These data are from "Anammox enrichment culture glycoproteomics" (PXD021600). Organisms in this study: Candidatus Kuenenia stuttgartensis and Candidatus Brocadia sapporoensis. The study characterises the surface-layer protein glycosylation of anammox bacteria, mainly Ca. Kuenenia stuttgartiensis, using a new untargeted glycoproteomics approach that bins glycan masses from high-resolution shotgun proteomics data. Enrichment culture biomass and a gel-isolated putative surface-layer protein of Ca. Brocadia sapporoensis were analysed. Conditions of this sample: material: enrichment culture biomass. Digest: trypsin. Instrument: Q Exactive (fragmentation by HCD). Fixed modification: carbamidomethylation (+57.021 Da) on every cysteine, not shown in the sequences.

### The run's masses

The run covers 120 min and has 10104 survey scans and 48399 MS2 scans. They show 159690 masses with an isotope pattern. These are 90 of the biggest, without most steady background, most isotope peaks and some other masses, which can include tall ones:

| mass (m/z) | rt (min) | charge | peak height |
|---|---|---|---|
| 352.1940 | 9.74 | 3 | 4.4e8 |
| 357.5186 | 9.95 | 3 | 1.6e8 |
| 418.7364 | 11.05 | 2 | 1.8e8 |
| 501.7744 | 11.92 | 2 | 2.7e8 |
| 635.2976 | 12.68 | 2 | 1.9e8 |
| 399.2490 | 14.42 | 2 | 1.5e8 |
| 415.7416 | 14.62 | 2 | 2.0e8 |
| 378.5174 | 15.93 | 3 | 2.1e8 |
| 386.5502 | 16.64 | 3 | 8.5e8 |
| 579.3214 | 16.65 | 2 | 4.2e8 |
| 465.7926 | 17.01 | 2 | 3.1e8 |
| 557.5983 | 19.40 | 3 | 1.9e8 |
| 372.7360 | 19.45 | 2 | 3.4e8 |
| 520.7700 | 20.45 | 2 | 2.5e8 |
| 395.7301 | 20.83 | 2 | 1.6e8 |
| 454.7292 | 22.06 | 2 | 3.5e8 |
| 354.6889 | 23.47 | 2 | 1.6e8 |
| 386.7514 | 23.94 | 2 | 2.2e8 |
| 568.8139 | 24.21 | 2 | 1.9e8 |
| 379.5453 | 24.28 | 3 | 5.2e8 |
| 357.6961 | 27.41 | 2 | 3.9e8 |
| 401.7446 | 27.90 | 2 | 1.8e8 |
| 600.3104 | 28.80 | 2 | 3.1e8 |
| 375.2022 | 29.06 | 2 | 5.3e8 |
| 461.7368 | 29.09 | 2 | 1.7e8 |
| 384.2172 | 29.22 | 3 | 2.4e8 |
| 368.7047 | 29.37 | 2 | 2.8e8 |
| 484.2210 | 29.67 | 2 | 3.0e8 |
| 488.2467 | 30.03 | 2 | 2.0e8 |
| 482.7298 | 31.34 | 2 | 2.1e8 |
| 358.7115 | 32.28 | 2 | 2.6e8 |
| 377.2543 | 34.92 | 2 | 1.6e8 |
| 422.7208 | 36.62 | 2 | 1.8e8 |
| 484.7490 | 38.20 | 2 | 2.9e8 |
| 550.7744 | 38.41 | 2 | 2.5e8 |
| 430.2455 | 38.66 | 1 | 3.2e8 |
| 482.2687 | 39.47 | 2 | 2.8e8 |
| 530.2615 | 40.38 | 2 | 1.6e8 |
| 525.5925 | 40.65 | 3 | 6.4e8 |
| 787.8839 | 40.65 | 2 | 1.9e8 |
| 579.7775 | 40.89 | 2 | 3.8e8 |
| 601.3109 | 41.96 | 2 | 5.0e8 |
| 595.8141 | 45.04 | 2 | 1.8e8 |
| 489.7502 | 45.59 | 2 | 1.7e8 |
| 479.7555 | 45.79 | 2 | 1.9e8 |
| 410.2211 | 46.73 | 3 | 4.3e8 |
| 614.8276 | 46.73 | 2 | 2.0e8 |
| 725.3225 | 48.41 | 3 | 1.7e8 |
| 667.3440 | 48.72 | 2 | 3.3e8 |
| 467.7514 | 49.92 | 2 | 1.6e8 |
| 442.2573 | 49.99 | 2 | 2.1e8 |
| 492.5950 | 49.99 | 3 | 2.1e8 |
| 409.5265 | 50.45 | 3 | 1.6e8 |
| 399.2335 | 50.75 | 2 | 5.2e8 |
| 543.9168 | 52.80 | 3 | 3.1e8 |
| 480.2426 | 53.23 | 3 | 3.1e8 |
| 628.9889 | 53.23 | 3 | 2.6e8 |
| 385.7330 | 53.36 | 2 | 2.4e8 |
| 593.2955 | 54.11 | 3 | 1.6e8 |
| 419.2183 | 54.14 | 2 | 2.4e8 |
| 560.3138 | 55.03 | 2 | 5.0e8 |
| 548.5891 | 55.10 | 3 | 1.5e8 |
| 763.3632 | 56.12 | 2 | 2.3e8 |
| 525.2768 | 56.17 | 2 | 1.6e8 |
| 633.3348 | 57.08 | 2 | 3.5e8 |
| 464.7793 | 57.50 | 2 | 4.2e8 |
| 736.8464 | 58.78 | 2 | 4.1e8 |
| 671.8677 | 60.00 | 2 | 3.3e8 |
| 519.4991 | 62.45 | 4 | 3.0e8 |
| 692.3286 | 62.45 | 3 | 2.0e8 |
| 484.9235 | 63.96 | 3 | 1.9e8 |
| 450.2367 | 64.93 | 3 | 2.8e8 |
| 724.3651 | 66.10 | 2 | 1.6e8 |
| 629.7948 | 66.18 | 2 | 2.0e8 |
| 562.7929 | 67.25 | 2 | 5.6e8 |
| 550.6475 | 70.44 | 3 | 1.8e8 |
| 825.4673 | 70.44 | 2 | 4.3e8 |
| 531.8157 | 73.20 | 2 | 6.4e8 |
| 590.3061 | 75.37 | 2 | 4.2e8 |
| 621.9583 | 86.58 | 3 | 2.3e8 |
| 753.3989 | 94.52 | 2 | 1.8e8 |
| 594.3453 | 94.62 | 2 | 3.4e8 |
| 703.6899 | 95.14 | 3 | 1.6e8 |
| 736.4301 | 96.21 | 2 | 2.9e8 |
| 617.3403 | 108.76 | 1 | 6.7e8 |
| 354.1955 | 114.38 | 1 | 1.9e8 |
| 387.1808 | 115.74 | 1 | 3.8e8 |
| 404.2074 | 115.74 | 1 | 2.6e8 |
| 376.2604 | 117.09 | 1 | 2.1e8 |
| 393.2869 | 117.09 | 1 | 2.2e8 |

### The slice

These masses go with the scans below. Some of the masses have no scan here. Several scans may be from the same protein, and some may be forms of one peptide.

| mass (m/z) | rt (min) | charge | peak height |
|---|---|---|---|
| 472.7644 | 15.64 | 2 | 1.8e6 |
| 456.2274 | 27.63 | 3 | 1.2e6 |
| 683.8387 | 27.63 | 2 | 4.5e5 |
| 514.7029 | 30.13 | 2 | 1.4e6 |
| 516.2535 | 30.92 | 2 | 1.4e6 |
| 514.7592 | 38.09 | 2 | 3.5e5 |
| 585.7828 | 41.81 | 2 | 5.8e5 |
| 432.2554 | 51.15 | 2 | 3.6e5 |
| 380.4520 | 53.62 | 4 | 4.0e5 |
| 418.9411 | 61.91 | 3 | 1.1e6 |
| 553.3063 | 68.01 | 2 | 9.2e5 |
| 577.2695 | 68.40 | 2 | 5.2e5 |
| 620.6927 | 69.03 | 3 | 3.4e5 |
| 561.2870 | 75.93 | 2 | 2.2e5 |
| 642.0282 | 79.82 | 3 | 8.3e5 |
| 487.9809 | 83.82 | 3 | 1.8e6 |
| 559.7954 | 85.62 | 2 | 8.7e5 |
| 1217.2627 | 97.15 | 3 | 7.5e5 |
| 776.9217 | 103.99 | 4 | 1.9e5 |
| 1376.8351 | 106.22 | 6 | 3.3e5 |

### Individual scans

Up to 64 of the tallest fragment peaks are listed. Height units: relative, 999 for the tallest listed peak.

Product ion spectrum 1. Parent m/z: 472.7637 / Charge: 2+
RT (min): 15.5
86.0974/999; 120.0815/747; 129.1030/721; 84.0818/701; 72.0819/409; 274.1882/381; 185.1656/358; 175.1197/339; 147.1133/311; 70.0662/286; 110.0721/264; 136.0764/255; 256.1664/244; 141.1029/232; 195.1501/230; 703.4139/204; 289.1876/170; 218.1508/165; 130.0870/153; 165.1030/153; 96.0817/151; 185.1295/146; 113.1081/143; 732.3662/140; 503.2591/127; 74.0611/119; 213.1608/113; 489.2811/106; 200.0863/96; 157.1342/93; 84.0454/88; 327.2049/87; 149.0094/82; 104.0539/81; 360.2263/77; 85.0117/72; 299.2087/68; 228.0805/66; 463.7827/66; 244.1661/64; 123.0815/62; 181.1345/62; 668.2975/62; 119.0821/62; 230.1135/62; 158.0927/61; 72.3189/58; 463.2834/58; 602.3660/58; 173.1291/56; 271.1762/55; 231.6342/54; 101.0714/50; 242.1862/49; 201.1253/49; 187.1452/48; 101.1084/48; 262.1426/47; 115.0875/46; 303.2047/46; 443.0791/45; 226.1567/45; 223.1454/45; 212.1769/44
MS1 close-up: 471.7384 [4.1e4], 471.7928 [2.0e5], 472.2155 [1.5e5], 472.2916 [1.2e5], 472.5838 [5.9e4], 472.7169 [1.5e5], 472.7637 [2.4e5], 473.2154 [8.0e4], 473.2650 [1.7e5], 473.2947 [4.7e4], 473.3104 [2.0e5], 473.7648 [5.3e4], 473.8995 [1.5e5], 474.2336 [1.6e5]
Annotated peaks: y1 (175.1197); y2 (274.1882); y5 (503.2591); y7 (732.3662); b2 (213.1608); y1-NH3 (158.0927); b2-H2O (195.1501); a2 (185.1656); Imm-V (72.0819); Imm-T (74.0611); Imm-Q-NH3 (84.0454); Imm-L/I (86.0974); Imm-Q (101.0714)
Match: LVTQGGDVR [very high]
From: DUF3326 domain-containing protein (KsCSTR_15680, Q1Q1N7, Kuenenia stuttgartiensis)

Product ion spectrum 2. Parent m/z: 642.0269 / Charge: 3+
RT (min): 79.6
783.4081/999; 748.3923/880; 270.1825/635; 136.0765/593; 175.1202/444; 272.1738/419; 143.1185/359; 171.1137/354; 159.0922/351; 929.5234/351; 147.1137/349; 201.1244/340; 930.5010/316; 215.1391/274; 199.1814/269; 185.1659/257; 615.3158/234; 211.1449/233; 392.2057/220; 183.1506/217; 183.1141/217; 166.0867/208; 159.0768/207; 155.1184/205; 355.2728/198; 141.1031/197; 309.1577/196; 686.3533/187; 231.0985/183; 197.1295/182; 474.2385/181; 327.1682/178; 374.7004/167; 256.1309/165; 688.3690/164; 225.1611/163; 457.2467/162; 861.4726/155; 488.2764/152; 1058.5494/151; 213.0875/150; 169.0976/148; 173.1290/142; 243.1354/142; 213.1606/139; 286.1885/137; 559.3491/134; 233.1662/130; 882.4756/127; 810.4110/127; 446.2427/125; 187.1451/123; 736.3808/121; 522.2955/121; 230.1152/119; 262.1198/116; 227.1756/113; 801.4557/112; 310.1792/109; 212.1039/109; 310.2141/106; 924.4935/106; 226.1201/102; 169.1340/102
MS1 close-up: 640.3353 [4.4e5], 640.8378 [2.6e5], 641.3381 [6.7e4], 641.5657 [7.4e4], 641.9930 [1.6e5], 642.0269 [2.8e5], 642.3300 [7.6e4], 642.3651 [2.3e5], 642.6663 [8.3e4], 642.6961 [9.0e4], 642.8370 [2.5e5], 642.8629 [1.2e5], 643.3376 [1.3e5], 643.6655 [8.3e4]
Annotated peaks: y1 (147.1137); y2 (310.1792); y3 (457.2467); y5 (615.3158); y6 (686.3533); y7 (783.4081); y7++ (392.2057); y8 (882.4756); b2 (262.1198); y4-NH3++ (256.1309); internal ASA-H2O (212.1039); internal ASA (230.1152); internal PIV (310.2141); internal PASA (327.1682); internal PASAF (474.2385); Imm-Y (136.0765)
Match: FNKPIVTEIVPASAFYK [very high]
From: Peptide methionine sulfoxide reductase MsrA (msrA, Q1PYG1, Kuenenia stuttgartiensis)

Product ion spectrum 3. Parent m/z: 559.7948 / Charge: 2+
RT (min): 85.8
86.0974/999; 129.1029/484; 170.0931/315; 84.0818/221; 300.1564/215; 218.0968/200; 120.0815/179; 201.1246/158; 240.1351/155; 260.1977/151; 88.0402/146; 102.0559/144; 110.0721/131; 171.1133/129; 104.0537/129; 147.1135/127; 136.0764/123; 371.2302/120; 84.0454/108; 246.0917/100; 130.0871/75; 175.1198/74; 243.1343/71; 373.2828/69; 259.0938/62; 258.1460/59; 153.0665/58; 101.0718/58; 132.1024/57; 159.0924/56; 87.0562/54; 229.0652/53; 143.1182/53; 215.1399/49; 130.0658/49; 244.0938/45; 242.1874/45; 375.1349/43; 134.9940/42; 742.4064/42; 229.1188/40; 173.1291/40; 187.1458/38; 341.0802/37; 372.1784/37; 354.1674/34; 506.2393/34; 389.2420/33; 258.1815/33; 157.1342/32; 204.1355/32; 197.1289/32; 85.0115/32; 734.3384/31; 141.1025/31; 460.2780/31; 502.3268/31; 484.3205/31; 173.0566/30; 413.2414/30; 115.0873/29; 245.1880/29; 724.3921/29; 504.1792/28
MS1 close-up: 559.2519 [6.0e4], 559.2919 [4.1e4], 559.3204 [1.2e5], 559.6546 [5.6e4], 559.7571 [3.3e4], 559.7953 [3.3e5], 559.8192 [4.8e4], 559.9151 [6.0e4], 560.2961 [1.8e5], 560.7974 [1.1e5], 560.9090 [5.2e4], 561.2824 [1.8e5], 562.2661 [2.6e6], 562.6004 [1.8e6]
Annotated peaks: y1 (132.1024); y2 (245.1880); y3 (373.2828); y4 (502.3268); b2 (246.0917); b3 (375.1349); b4 (504.1792); y4-H2O (484.3205); b2-NH3 (229.0652); a1 (87.0562); a2 (218.0968); internal EEI-H2O (354.1674); internal IEK (371.2302); internal EEI (372.1784); Imm-E-H2O (84.0454); Imm-K-NH3 (84.0818); Imm-L/I (86.0974); Imm-E (102.0559); Imm-M (104.0537)
Match: NMEEIEKLL [very high]
From: Transposase (putative) YhgA-like domain-containing protein (kustc0606, Q1PVT9, Kuenenia stuttgartiensis)

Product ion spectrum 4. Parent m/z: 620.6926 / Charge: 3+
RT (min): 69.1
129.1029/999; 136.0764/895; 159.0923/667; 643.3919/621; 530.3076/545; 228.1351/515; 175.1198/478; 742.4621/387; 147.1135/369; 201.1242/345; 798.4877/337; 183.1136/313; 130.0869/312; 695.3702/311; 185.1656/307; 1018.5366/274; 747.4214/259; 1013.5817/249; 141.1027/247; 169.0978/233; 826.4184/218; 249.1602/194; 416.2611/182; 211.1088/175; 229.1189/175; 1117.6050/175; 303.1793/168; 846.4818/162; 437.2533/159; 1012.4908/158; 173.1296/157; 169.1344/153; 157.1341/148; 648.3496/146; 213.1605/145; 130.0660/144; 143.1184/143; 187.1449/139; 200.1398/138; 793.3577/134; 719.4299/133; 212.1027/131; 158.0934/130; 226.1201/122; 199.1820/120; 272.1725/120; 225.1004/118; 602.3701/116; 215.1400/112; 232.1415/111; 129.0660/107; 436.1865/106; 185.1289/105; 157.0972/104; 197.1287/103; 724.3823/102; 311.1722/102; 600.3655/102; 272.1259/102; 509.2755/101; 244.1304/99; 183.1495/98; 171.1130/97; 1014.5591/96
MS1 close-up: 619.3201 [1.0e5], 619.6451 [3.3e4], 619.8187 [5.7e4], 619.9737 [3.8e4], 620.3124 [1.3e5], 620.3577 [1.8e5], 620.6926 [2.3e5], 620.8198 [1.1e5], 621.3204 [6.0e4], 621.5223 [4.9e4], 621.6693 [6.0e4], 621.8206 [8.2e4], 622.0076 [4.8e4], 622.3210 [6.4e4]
Annotated peaks: y1 (175.1198); y2 (232.1415); y3 (303.1793); y4 (416.2611); y5 (530.3076); y6 (643.3919); y7 (742.4621); y10 (1013.5817); b2 (213.1605); b4 (437.2533); b6 (648.3496); b7 (747.4214); b8 (846.4818); b10 (1018.5366); b11 (1117.6050); y1-NH3 (158.0934); a2 (185.1656); internal VN[+0.9840]G (272.1259); internal PNV (311.1722)
Match: VISHPNVVN[+0.9840]GVVLNLAGR as its M+1 isotope [high]
From: DUF3326 domain-containing protein (KsCSTR_15680, Q1Q1N7, Kuenenia stuttgartiensis)

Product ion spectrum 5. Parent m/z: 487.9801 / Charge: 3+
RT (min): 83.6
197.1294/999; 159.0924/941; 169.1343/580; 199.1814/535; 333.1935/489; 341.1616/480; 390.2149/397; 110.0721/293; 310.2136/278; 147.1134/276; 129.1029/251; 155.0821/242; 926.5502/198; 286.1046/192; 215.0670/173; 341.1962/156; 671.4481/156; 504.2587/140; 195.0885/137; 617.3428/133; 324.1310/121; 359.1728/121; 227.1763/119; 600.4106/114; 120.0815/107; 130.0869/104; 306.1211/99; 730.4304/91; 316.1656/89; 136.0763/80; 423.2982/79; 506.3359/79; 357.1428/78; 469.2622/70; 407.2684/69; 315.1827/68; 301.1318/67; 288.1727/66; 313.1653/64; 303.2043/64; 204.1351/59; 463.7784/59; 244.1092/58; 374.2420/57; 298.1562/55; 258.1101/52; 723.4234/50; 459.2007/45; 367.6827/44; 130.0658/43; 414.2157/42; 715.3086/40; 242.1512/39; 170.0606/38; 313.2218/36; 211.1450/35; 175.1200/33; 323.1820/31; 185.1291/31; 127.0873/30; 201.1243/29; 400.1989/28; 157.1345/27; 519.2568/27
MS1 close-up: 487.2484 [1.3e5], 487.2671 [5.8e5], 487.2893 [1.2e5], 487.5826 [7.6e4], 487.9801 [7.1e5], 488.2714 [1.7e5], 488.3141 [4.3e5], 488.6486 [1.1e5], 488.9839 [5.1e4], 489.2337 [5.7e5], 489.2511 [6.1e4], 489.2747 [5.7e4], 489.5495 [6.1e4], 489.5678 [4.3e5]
Annotated peaks: y1 (147.1134); y2 (204.1351); y3 (341.1962); y4 (504.2587); y5 (617.3428); y6 (730.4304); y8 (926.5502); y8++ (463.7784); b2 (227.1763); b4 (423.2982); y1-H2O (129.1029); y1-NH3 (130.0869); y3-H2O (323.1820); a2 (199.1814); internal IPV (310.2136); internal PVIP (407.2684); internal LYH (414.2157); internal PVIPV (506.3359); internal PVILYH (723.4234); Imm-H (110.0721); Imm-Y (136.0763)
Match: LIPVIPVILYHGK [very high]
From: Transposase (putative) YhgA-like domain-containing protein (kustc0606, Q1PVT9, Kuenenia stuttgartiensis)

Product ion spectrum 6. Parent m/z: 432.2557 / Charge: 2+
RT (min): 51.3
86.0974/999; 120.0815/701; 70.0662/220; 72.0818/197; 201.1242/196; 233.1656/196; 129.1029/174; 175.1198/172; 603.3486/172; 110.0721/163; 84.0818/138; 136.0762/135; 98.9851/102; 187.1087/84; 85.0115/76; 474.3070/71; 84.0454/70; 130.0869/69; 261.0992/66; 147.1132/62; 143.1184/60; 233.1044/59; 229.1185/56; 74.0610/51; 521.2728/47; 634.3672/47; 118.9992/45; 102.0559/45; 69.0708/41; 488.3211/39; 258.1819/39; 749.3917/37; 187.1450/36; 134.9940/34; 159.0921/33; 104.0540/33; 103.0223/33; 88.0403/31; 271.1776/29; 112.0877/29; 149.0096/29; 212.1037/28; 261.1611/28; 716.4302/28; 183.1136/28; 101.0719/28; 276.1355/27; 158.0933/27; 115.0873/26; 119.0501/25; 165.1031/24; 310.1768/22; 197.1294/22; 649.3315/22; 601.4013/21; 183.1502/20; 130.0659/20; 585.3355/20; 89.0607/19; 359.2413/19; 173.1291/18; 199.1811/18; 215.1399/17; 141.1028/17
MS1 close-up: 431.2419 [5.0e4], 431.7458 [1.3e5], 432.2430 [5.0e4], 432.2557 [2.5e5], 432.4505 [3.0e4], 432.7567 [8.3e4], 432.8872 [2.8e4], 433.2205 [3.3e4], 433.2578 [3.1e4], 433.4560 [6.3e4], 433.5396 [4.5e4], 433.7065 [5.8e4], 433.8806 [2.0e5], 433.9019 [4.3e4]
Annotated peaks: y1 (175.1198); y4 (474.3070); y5 (603.3486); y6 (716.4302); b2 (261.1611); y1-NH3 (158.0933); y2-NH3 (271.1776); y5-H2O (585.3355); a2 (233.1656); internal SV (187.1087); Imm-V (72.0818); Imm-E-H2O (84.0454); Imm-L/I (86.0974); Imm-E (102.0559); Imm-R-NH3 (112.0877); Imm-F (120.0815)
Match: FLESVIR [moderate]
From: Transposase (putative) YhgA-like domain-containing protein (kustc0606, Q1PVT9, Kuenenia stuttgartiensis), if the peptide is right

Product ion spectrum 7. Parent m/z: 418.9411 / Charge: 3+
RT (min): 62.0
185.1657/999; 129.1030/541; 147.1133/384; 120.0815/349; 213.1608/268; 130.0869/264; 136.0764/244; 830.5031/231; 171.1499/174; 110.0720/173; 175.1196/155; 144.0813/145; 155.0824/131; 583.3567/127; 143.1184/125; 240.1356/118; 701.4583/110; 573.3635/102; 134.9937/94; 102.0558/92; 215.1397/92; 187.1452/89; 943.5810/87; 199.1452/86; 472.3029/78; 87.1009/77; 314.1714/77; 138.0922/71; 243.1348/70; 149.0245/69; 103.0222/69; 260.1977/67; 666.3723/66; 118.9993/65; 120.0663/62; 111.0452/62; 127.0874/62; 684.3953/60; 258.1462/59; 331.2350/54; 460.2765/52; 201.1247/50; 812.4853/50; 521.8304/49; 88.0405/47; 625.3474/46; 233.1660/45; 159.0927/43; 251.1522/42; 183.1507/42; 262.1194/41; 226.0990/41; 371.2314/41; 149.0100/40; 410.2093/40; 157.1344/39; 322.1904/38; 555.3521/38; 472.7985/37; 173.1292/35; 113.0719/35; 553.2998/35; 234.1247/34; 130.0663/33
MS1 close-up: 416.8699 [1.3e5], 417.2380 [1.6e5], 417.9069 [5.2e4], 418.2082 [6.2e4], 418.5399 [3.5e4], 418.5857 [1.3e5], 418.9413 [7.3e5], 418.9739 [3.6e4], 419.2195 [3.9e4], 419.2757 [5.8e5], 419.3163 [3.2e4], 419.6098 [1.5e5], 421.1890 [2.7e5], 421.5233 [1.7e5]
Annotated peaks: y1 (147.1133); y2 (260.1977); y3 (331.2350); y4 (460.2765); y5 (573.3635); y6 (701.4583); y7 (830.5031); y8 (943.5810); y9++ (521.8304); b2 (213.1608); y1-H2O (129.1030); y1-NH3 (130.0869); y5-H2O (555.3521); y7-H2O (812.4853); a2 (185.1657); internal LEA (314.1714); internal IEK (371.2314); Imm-E (102.0558)
Match: IVVIEKLEAIK [very high]
From: Transposase (putative) YhgA-like domain-containing protein (kustc0606, Q1PVT9, Kuenenia stuttgartiensis)

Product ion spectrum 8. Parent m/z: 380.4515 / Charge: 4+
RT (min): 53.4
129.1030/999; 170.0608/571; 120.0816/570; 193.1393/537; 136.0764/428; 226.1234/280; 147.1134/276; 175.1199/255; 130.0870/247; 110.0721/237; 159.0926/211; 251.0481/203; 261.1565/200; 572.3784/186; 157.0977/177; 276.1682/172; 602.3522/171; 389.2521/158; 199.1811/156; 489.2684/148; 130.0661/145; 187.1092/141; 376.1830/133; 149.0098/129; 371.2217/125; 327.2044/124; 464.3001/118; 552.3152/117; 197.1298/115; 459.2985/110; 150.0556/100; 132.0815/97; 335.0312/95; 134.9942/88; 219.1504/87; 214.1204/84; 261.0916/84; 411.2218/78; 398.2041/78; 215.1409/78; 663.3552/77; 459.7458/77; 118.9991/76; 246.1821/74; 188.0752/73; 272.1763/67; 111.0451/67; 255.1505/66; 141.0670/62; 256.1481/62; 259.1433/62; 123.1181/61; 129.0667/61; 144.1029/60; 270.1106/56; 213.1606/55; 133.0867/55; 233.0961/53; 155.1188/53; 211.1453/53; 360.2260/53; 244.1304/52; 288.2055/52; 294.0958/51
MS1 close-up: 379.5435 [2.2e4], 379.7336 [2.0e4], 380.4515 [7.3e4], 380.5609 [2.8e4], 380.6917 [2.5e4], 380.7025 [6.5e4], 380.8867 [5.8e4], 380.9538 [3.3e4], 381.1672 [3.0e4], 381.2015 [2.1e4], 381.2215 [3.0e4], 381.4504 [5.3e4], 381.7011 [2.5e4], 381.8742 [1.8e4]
Annotated peaks: y1 (147.1134); y6++ (411.2218); y7++ (459.7458); b2 (261.0916); y1-H2O (129.1030); y1-NH3 (130.0870); y2-H2O (276.1682); y4-NH3 (552.3152); a2 (233.0961); Imm-H (110.0721); Imm-F (120.0816)
Match: MEILNPHDKFFK [low]; or MEIINPHDKFFK [very low]
From: Transposase (putative) YhgA-like domain-containing protein (kustc0606, Q1PVT9, Kuenenia stuttgartiensis), if the peptide is right

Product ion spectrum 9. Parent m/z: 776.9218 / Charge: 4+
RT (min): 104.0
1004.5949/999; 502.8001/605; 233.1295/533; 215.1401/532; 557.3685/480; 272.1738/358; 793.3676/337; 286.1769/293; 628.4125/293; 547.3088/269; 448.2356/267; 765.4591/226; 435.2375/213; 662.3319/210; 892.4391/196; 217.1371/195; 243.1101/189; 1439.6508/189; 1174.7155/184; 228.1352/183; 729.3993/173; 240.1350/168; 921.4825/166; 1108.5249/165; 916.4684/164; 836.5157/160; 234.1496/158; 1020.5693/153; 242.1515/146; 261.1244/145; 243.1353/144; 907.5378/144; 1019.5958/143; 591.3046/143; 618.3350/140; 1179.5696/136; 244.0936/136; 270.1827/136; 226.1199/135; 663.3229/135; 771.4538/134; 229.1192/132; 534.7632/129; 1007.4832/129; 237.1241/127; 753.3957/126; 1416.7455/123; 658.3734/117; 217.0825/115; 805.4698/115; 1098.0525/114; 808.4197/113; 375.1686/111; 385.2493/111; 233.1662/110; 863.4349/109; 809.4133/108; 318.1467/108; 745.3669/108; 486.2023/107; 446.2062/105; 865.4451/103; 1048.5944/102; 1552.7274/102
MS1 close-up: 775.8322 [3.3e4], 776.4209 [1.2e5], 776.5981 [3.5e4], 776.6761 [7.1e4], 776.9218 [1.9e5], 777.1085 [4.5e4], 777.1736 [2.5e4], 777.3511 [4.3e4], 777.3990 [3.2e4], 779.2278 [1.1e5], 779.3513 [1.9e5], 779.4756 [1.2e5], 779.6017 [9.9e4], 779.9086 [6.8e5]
Annotated peaks: y2 (234.1496); y5 (557.3685); y6 (628.4125); y7 (765.4591); y9 (907.5378); y10 (1004.5949); y10++ (502.8001); y12 (1174.7155); b3 (243.1101); y5-H2O++ (270.1827); b5-NH3 (486.2023); internal PAA (240.1350); internal VVS (286.1769); internal PYG (318.1467); internal NPY (375.1686); internal ANPY (446.2062); internal PAAHA (448.2356)
Match: GANPYGGAEAVVSHLVSATFGLPAAHAPLLSK as its M+2 isotope [low]
From: DUF3326 domain-containing protein (KsCSTR_15680, Q1Q1N7, Kuenenia stuttgartiensis), if the peptide is right

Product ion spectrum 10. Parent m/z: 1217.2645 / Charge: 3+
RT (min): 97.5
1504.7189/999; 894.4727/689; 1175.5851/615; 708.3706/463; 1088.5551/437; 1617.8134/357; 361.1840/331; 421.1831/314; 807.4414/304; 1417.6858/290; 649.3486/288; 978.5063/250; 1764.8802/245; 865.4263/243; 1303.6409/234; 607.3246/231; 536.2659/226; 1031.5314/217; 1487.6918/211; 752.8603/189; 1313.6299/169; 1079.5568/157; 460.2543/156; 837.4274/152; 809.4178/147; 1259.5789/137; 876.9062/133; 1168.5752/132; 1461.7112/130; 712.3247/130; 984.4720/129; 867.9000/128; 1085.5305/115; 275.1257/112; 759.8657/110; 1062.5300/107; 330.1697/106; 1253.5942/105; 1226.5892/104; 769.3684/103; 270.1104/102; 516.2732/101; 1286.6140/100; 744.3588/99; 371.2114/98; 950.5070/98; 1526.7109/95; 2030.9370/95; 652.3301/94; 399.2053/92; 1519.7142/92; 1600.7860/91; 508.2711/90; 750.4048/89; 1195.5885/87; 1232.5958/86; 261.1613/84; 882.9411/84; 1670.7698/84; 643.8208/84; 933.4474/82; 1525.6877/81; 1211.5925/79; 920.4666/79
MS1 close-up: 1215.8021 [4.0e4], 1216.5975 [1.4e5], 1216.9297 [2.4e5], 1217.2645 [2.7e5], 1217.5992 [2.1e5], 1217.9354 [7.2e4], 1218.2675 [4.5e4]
Annotated peaks: none made
Match: unidentified
Some peaks fit a peptide that may have been co-isolated: TDLPGPFHITM[+15.9949]SPDGSTLFISNQSGHSVTFVDAR, charge 3, m/z 1216.59; its peaks: y3 (361.1840); y4 (460.2543); y6 (708.3706); y7 (807.4414); b8 (865.4263); y8 (894.4727); b9 (978.5063); y9 (1031.5314); b10 (1079.5568); y10 (1088.5551); y11 (1175.5851); b11 (1226.5892); y12 (1303.6409); y13 (1417.6858); y14 (1504.7189)

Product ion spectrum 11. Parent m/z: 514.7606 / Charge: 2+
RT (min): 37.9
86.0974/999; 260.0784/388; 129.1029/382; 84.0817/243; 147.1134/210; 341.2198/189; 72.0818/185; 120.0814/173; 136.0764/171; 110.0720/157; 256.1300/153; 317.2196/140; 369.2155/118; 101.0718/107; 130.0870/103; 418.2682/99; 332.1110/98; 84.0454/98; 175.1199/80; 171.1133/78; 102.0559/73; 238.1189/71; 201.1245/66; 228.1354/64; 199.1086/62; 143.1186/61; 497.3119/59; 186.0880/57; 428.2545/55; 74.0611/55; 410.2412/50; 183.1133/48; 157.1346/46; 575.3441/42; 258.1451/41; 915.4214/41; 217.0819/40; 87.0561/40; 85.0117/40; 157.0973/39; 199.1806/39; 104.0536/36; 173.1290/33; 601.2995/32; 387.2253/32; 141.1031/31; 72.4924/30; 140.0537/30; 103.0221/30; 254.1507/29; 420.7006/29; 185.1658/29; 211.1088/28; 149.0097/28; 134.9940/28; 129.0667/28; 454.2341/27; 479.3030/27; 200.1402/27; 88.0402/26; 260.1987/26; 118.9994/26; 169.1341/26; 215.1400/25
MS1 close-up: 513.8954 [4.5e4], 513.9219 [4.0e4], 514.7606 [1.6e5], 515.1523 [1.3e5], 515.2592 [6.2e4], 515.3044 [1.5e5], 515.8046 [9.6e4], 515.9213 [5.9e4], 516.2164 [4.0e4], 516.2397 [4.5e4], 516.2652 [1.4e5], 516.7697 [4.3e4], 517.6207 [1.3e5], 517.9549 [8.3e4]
Annotated peaks: y1 (147.1134); y4 (454.2341); y5 (601.2995); y8 (915.4214); b2 (171.1133); y1-H2O (129.1029); y1-NH3 (130.0870); y7-H2O++ (420.7006); a2 (143.1186); Imm-E-H2O (84.0454); Imm-K-NH3 (84.0817); Imm-L/I (86.0974); Imm-Q (101.0718); Imm-E (102.0559); Imm-F (120.0814); Imm-Y (136.0764)
Match: LGQEFSGYK [very high]
From: Aspartate ammonia-lyase (aspA, Q1PY21, Kuenenia stuttgartiensis)

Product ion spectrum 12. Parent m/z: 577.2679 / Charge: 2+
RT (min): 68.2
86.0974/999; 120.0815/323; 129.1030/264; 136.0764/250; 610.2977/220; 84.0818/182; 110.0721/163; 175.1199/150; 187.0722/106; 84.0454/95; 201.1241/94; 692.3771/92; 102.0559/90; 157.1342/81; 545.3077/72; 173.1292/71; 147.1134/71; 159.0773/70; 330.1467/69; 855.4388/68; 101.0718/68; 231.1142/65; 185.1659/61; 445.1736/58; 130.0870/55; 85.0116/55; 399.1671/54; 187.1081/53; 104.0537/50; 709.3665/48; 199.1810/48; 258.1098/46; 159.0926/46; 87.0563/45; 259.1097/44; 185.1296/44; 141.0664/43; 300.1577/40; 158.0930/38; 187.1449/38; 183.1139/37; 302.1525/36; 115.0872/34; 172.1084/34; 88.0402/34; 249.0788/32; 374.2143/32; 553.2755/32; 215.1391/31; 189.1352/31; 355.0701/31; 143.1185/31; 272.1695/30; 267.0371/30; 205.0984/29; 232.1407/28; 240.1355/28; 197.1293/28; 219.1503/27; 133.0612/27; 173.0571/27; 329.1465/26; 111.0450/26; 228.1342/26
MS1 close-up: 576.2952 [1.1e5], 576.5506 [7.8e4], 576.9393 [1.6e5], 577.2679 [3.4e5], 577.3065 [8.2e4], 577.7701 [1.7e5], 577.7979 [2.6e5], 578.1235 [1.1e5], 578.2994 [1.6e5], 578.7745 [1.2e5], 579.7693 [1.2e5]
Annotated peaks: y1 (175.1199); y4 (553.2755); y5 (610.2977); y6 (709.3665); b2 (259.1097); b3 (330.1467); b4 (445.1736); y1-NH3 (158.0930); a1 (84.0454); a2 (231.1142); a3 (302.1525); Imm-D (88.0402); Imm-Q (101.0718); Imm-F (120.0815); Imm-Y (136.0764)
Match: [-17.0265]-QFADVGSQYR [very high]
From: Peptide methionine sulfoxide reductase MsrA (msrA, Q1PYG1, Kuenenia stuttgartiensis)

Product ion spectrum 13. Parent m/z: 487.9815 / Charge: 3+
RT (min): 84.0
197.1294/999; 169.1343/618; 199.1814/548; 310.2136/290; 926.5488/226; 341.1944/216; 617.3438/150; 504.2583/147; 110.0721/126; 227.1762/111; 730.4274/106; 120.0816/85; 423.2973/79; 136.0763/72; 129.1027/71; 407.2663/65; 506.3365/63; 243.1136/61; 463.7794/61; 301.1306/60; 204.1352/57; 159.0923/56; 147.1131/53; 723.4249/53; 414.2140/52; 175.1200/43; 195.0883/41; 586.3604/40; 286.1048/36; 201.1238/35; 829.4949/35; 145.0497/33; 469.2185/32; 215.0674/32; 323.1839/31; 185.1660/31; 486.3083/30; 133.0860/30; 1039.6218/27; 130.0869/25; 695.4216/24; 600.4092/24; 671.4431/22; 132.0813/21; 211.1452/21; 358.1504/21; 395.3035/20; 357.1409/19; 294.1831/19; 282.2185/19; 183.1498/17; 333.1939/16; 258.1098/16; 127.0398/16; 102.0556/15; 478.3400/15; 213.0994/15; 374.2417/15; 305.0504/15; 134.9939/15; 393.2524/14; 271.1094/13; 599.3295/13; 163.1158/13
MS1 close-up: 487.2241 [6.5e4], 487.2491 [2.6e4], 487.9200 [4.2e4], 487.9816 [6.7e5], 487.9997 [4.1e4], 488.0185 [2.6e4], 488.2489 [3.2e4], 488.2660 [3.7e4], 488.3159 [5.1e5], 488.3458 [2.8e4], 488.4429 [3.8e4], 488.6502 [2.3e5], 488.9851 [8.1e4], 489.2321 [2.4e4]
The same precursor as scan 5 and at about the same time. The peaks in common include scan 5's y1, y2, y3, y4, y5, y6, y8 and y8++.
Annotated peaks: y1 (147.1131); y2 (204.1352); y3 (341.1944); y4 (504.2583); y5 (617.3438); y6 (730.4274); y7 (829.4949); y8 (926.5488); y8++ (463.7794); b2 (227.1762); b4 (423.2973); y1-H2O (129.1027); y1-NH3 (130.0869); y3-H2O (323.1839); a2 (199.1814); a4 (395.3035); internal IPV (310.2136); internal YHG (358.1504); internal PVIP (407.2663); internal LYH (414.2140); internal PVIPV (506.3365); internal PVILY (586.3604); internal PVILYH (723.4249); Imm-H (110.0721); Imm-Y (136.0763)
Match: LIPVIPVILYHGK [very high]
From: Transposase (putative) YhgA-like domain-containing protein (kustc0606, Q1PVT9, Kuenenia stuttgartiensis)

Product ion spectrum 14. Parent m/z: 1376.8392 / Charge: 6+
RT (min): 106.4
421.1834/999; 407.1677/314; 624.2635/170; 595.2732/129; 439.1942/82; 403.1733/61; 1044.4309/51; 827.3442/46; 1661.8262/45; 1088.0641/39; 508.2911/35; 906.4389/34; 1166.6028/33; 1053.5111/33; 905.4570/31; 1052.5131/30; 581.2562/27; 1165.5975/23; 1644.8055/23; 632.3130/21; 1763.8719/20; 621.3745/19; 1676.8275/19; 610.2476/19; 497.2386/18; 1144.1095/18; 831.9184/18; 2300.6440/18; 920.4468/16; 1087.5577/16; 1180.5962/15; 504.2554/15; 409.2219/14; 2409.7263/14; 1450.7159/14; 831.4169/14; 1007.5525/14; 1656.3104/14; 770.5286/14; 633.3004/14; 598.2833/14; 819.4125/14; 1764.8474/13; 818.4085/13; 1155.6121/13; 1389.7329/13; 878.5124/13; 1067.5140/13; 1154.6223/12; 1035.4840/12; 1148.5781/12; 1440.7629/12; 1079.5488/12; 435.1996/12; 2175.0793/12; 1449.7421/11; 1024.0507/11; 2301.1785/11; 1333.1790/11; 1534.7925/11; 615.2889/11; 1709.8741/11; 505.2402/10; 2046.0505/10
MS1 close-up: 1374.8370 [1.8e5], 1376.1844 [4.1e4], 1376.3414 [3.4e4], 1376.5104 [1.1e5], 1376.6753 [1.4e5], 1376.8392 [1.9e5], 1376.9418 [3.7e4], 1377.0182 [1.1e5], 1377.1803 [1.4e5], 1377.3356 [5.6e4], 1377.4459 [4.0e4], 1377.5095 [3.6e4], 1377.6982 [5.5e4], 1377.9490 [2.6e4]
Annotated peaks: none made
Match: none found

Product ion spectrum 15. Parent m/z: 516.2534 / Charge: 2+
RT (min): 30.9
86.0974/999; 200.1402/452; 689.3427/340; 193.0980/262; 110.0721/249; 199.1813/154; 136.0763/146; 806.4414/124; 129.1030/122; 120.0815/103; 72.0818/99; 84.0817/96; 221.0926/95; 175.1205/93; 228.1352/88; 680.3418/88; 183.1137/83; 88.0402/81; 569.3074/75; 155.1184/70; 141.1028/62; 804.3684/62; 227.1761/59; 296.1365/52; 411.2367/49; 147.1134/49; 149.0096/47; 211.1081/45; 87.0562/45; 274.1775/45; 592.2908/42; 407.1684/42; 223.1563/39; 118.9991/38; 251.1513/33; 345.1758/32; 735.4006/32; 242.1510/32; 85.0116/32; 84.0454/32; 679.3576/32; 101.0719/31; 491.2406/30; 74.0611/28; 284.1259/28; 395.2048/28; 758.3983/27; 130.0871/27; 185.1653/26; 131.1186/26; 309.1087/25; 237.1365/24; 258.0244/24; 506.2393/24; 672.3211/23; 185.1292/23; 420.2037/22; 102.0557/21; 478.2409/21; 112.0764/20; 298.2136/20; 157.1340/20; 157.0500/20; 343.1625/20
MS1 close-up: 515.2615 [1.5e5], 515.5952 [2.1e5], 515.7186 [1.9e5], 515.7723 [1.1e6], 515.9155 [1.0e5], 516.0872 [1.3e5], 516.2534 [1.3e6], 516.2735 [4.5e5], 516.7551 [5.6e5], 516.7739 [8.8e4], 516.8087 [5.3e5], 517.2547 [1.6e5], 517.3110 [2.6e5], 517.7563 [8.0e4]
Annotated peaks: y1 (175.1205); y3 (420.2037); y4 (491.2406); y5 (592.2908); y6 (689.3427); y6++ (345.1758); y7 (804.3684); b2 (228.1352); b3 (343.1625); y6-NH3 (672.3211); b2-NH3 (211.1081); a1 (87.0562); a2 (200.1402); Imm-T (74.0611); Imm-L/I (86.0974); Imm-D (88.0402)
Match: NIDPTAMNR [very high]
From: Peptide methionine sulfoxide reductase MsrA (msrA, Q1PYG1, Kuenenia stuttgartiensis)

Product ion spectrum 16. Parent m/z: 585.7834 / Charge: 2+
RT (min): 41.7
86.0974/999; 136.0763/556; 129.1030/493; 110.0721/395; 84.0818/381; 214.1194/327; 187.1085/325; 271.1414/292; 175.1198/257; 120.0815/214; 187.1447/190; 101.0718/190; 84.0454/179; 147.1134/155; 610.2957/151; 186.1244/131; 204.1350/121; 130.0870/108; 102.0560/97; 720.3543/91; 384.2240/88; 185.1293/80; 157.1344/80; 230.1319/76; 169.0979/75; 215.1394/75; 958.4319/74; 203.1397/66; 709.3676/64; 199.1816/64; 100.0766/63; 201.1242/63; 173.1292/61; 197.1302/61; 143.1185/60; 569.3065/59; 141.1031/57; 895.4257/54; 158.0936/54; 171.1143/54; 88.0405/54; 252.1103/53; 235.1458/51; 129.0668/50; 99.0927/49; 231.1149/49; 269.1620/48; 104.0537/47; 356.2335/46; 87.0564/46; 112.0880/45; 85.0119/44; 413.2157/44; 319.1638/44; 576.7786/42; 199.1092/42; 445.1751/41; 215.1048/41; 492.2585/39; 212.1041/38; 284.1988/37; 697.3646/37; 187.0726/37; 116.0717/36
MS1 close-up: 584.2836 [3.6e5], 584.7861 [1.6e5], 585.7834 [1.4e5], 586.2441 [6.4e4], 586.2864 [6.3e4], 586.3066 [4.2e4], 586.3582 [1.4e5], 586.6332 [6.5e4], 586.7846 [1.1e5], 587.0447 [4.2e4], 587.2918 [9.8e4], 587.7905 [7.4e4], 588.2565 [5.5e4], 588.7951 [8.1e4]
Against scan 12, the neutral mass is about 17.03 Da heavier. Recurring here: that scan's y1, y5 and y6.
Annotated peaks: y1 (175.1198); y5 (610.2957); y6 (709.3676); y8 (895.4257); y1-NH3 (158.0936); b4-NH3 (445.1751); a1 (101.0718); p-H2O++ (576.7786); Imm-Q-NH3 (84.0454); Imm-D (88.0405); Imm-R-NH3 (112.0880); Imm-F (120.0815); Imm-Y (136.0763)
Match: QFADVGSQYR [high]
From: Peptide methionine sulfoxide reductase MsrA (msrA, Q1PYG1, Kuenenia stuttgartiensis)

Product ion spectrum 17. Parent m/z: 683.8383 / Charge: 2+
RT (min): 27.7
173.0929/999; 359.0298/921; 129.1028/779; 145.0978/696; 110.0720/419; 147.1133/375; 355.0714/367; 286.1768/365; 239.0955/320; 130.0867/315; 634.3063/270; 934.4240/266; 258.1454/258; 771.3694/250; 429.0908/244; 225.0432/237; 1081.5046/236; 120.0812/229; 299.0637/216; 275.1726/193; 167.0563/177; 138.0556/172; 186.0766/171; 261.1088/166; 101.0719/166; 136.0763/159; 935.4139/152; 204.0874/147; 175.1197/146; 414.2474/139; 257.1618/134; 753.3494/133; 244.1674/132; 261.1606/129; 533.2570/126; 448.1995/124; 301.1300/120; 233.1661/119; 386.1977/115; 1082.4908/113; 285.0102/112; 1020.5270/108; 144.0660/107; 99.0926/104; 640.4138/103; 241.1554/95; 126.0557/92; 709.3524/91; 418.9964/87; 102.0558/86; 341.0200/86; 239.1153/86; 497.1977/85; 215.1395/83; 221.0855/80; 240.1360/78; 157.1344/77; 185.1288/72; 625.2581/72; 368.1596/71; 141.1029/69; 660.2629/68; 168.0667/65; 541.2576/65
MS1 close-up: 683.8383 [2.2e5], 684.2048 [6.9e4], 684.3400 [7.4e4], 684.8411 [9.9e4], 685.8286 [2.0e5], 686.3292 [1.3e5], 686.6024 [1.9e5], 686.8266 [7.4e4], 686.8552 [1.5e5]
Annotated peaks: y1 (147.1133); y2 (275.1726); y4 (533.2570); y5 (634.3063); y6 (771.3694); y7 (934.4240); y8 (1081.5046); y8++ (541.2576); b2 (173.0929); b3 (286.1768); y1-H2O (129.1028); y1-NH3 (130.0867); y2-H2O (257.1618); y2-NH3 (258.1454); y6-H2O (753.3494); a2 (145.0978); internal AI-CO (157.1344); internal AI (185.1288); internal IF-CO (233.1661); internal HT (239.1153); internal IF (261.1606); internal YH (301.1300); internal HTE (368.1596); internal FYH (448.1995); internal HTEE (497.1977); Imm-Q (101.0719); Imm-E (102.0558); Imm-H (110.0720); Imm-F (120.0812); Imm-Y (136.0763)
Match: TAIFYHTEEQK [very high]
From: Peptide methionine sulfoxide reductase MsrA (msrA, Q1PYG1, Kuenenia stuttgartiensis)

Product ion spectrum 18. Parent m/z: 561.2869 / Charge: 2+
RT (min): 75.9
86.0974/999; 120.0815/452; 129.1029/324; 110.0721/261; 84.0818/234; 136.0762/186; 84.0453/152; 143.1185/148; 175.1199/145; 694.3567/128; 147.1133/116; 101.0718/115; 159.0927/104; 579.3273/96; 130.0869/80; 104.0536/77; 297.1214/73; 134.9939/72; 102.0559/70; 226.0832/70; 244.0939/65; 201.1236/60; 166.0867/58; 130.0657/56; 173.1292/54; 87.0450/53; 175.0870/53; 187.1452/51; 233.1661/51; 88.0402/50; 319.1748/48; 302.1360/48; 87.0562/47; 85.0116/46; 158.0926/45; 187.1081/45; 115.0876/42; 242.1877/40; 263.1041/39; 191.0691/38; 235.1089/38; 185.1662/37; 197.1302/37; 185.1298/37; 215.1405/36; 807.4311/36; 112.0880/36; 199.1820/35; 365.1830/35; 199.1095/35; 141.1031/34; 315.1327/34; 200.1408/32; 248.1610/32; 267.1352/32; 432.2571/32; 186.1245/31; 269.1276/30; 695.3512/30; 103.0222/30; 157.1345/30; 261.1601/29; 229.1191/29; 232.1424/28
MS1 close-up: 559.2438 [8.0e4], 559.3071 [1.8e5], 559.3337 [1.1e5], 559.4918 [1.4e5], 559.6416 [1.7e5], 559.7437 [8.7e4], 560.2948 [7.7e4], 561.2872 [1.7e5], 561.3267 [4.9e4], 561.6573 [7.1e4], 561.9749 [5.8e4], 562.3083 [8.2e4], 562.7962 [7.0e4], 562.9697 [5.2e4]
Annotated peaks: y1 (175.1199); y2 (232.1424); y3 (319.1748); y4 (432.2571); y5 (579.3273); y6 (694.3567); y7 (807.4311); b2 (244.0939); b3 (315.1327); y1-NH3 (158.0926); b2-H2O (226.0832); b3-H2O (297.1214); a1 (102.0559); internal AI-CO (157.1345); internal LS-CO (173.1292); internal AI (185.1298); internal LS (201.1236); internal ID (229.1191); internal FL-CO (233.1661); internal DF-CO (235.1089); internal FL (261.1601); internal DF (263.1041); Imm-E-H2O (84.0453); Imm-L/I (86.0974); Imm-N (87.0562); Imm-D (88.0402); Imm-R-NH3 (112.0880); Imm-F (120.0815)
Match: ENAIDFLSGR [very high]
From: a variant or close relative of Transposase (putative) YhgA-like domain-containing protein (kustc0606, Q1PVT9, Kuenenia stuttgartiensis)

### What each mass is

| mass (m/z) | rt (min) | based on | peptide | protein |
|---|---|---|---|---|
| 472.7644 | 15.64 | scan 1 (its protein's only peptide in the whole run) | LVTQGGDVR | DUF3326 domain-containing protein (Q1Q1N7) (rests on one peptide) |
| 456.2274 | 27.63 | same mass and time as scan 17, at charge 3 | TAIFYHTEEQK | msrA |
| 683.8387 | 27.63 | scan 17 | TAIFYHTEEQK | msrA |
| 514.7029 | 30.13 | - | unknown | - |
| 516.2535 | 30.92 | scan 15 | NIDPTAMNR | msrA |
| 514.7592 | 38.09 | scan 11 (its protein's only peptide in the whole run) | LGQEFSGYK | aspA (rests on one peptide) |
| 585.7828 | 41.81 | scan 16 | QFADVGSQYR | msrA |
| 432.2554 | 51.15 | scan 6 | FLESVIR (uncertain) | Transposase (putative) YhgA-like domain-containing protein (Q1PVT9), if the peptide is right |
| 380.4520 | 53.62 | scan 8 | MEILNPHDKFFK (only a guess) | Transposase (putative) YhgA-like domain-containing protein (Q1PVT9), if the peptide is right |
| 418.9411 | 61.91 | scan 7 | IVVIEKLEAIK | Transposase (putative) YhgA-like domain-containing protein (Q1PVT9) |
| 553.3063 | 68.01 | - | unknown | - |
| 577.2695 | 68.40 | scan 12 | [-17.0265]-QFADVGSQYR | msrA |
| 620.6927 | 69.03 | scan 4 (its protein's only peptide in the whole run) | VISHPNVVN[+0.9840]GVVLNLAGR as its M+1 isotope | DUF3326 domain-containing protein (Q1Q1N7) (rests on one peptide) |
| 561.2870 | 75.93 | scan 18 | ENAIDFLSGR | a variant or close relative of Transposase (putative) YhgA-like domain-containing protein (Q1PVT9) |
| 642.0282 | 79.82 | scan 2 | FNKPIVTEIVPASAFYK | msrA |
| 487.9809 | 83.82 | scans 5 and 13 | LIPVIPVILYHGK | Transposase (putative) YhgA-like domain-containing protein (Q1PVT9) |
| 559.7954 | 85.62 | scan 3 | NMEEIEKLL | Transposase (putative) YhgA-like domain-containing protein (Q1PVT9) |
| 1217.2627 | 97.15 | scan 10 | unknown | - |
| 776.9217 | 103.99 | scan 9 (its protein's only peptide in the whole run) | GANPYGGAEAVVSHLVSATFGLPAAHAPLLSK as its M+2 isotope (uncertain) | DUF3326 domain-containing protein (Q1Q1N7), if the peptide is right (rests on one peptide) |
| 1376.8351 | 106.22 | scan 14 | unknown | - |

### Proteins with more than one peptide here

- Scans 1 and 4: 2 peptides of DUF3326 domain-containing protein (KsCSTR_15680, Q1Q1N7, Kuenenia stuttgartiensis). These scans cover residues 40-57 and 254-262 of its 348 residues. Scan 9 may belong here too.
- Scans 2, 12, 15, 16 and 17: 4 peptides of Peptide methionine sulfoxide reductase MsrA (msrA, Q1PYG1, Kuenenia stuttgartiensis). These scans cover residues 140-169 and 185-201 of its 239 residues.
- Scans 3, 5, 7, 13 and 18: 4 peptides of Transposase (putative) YhgA-like domain-containing protein (kustc0606, Q1PVT9, Kuenenia stuttgartiensis) or of its close relatives. Scans 6 and 8 may belong here too.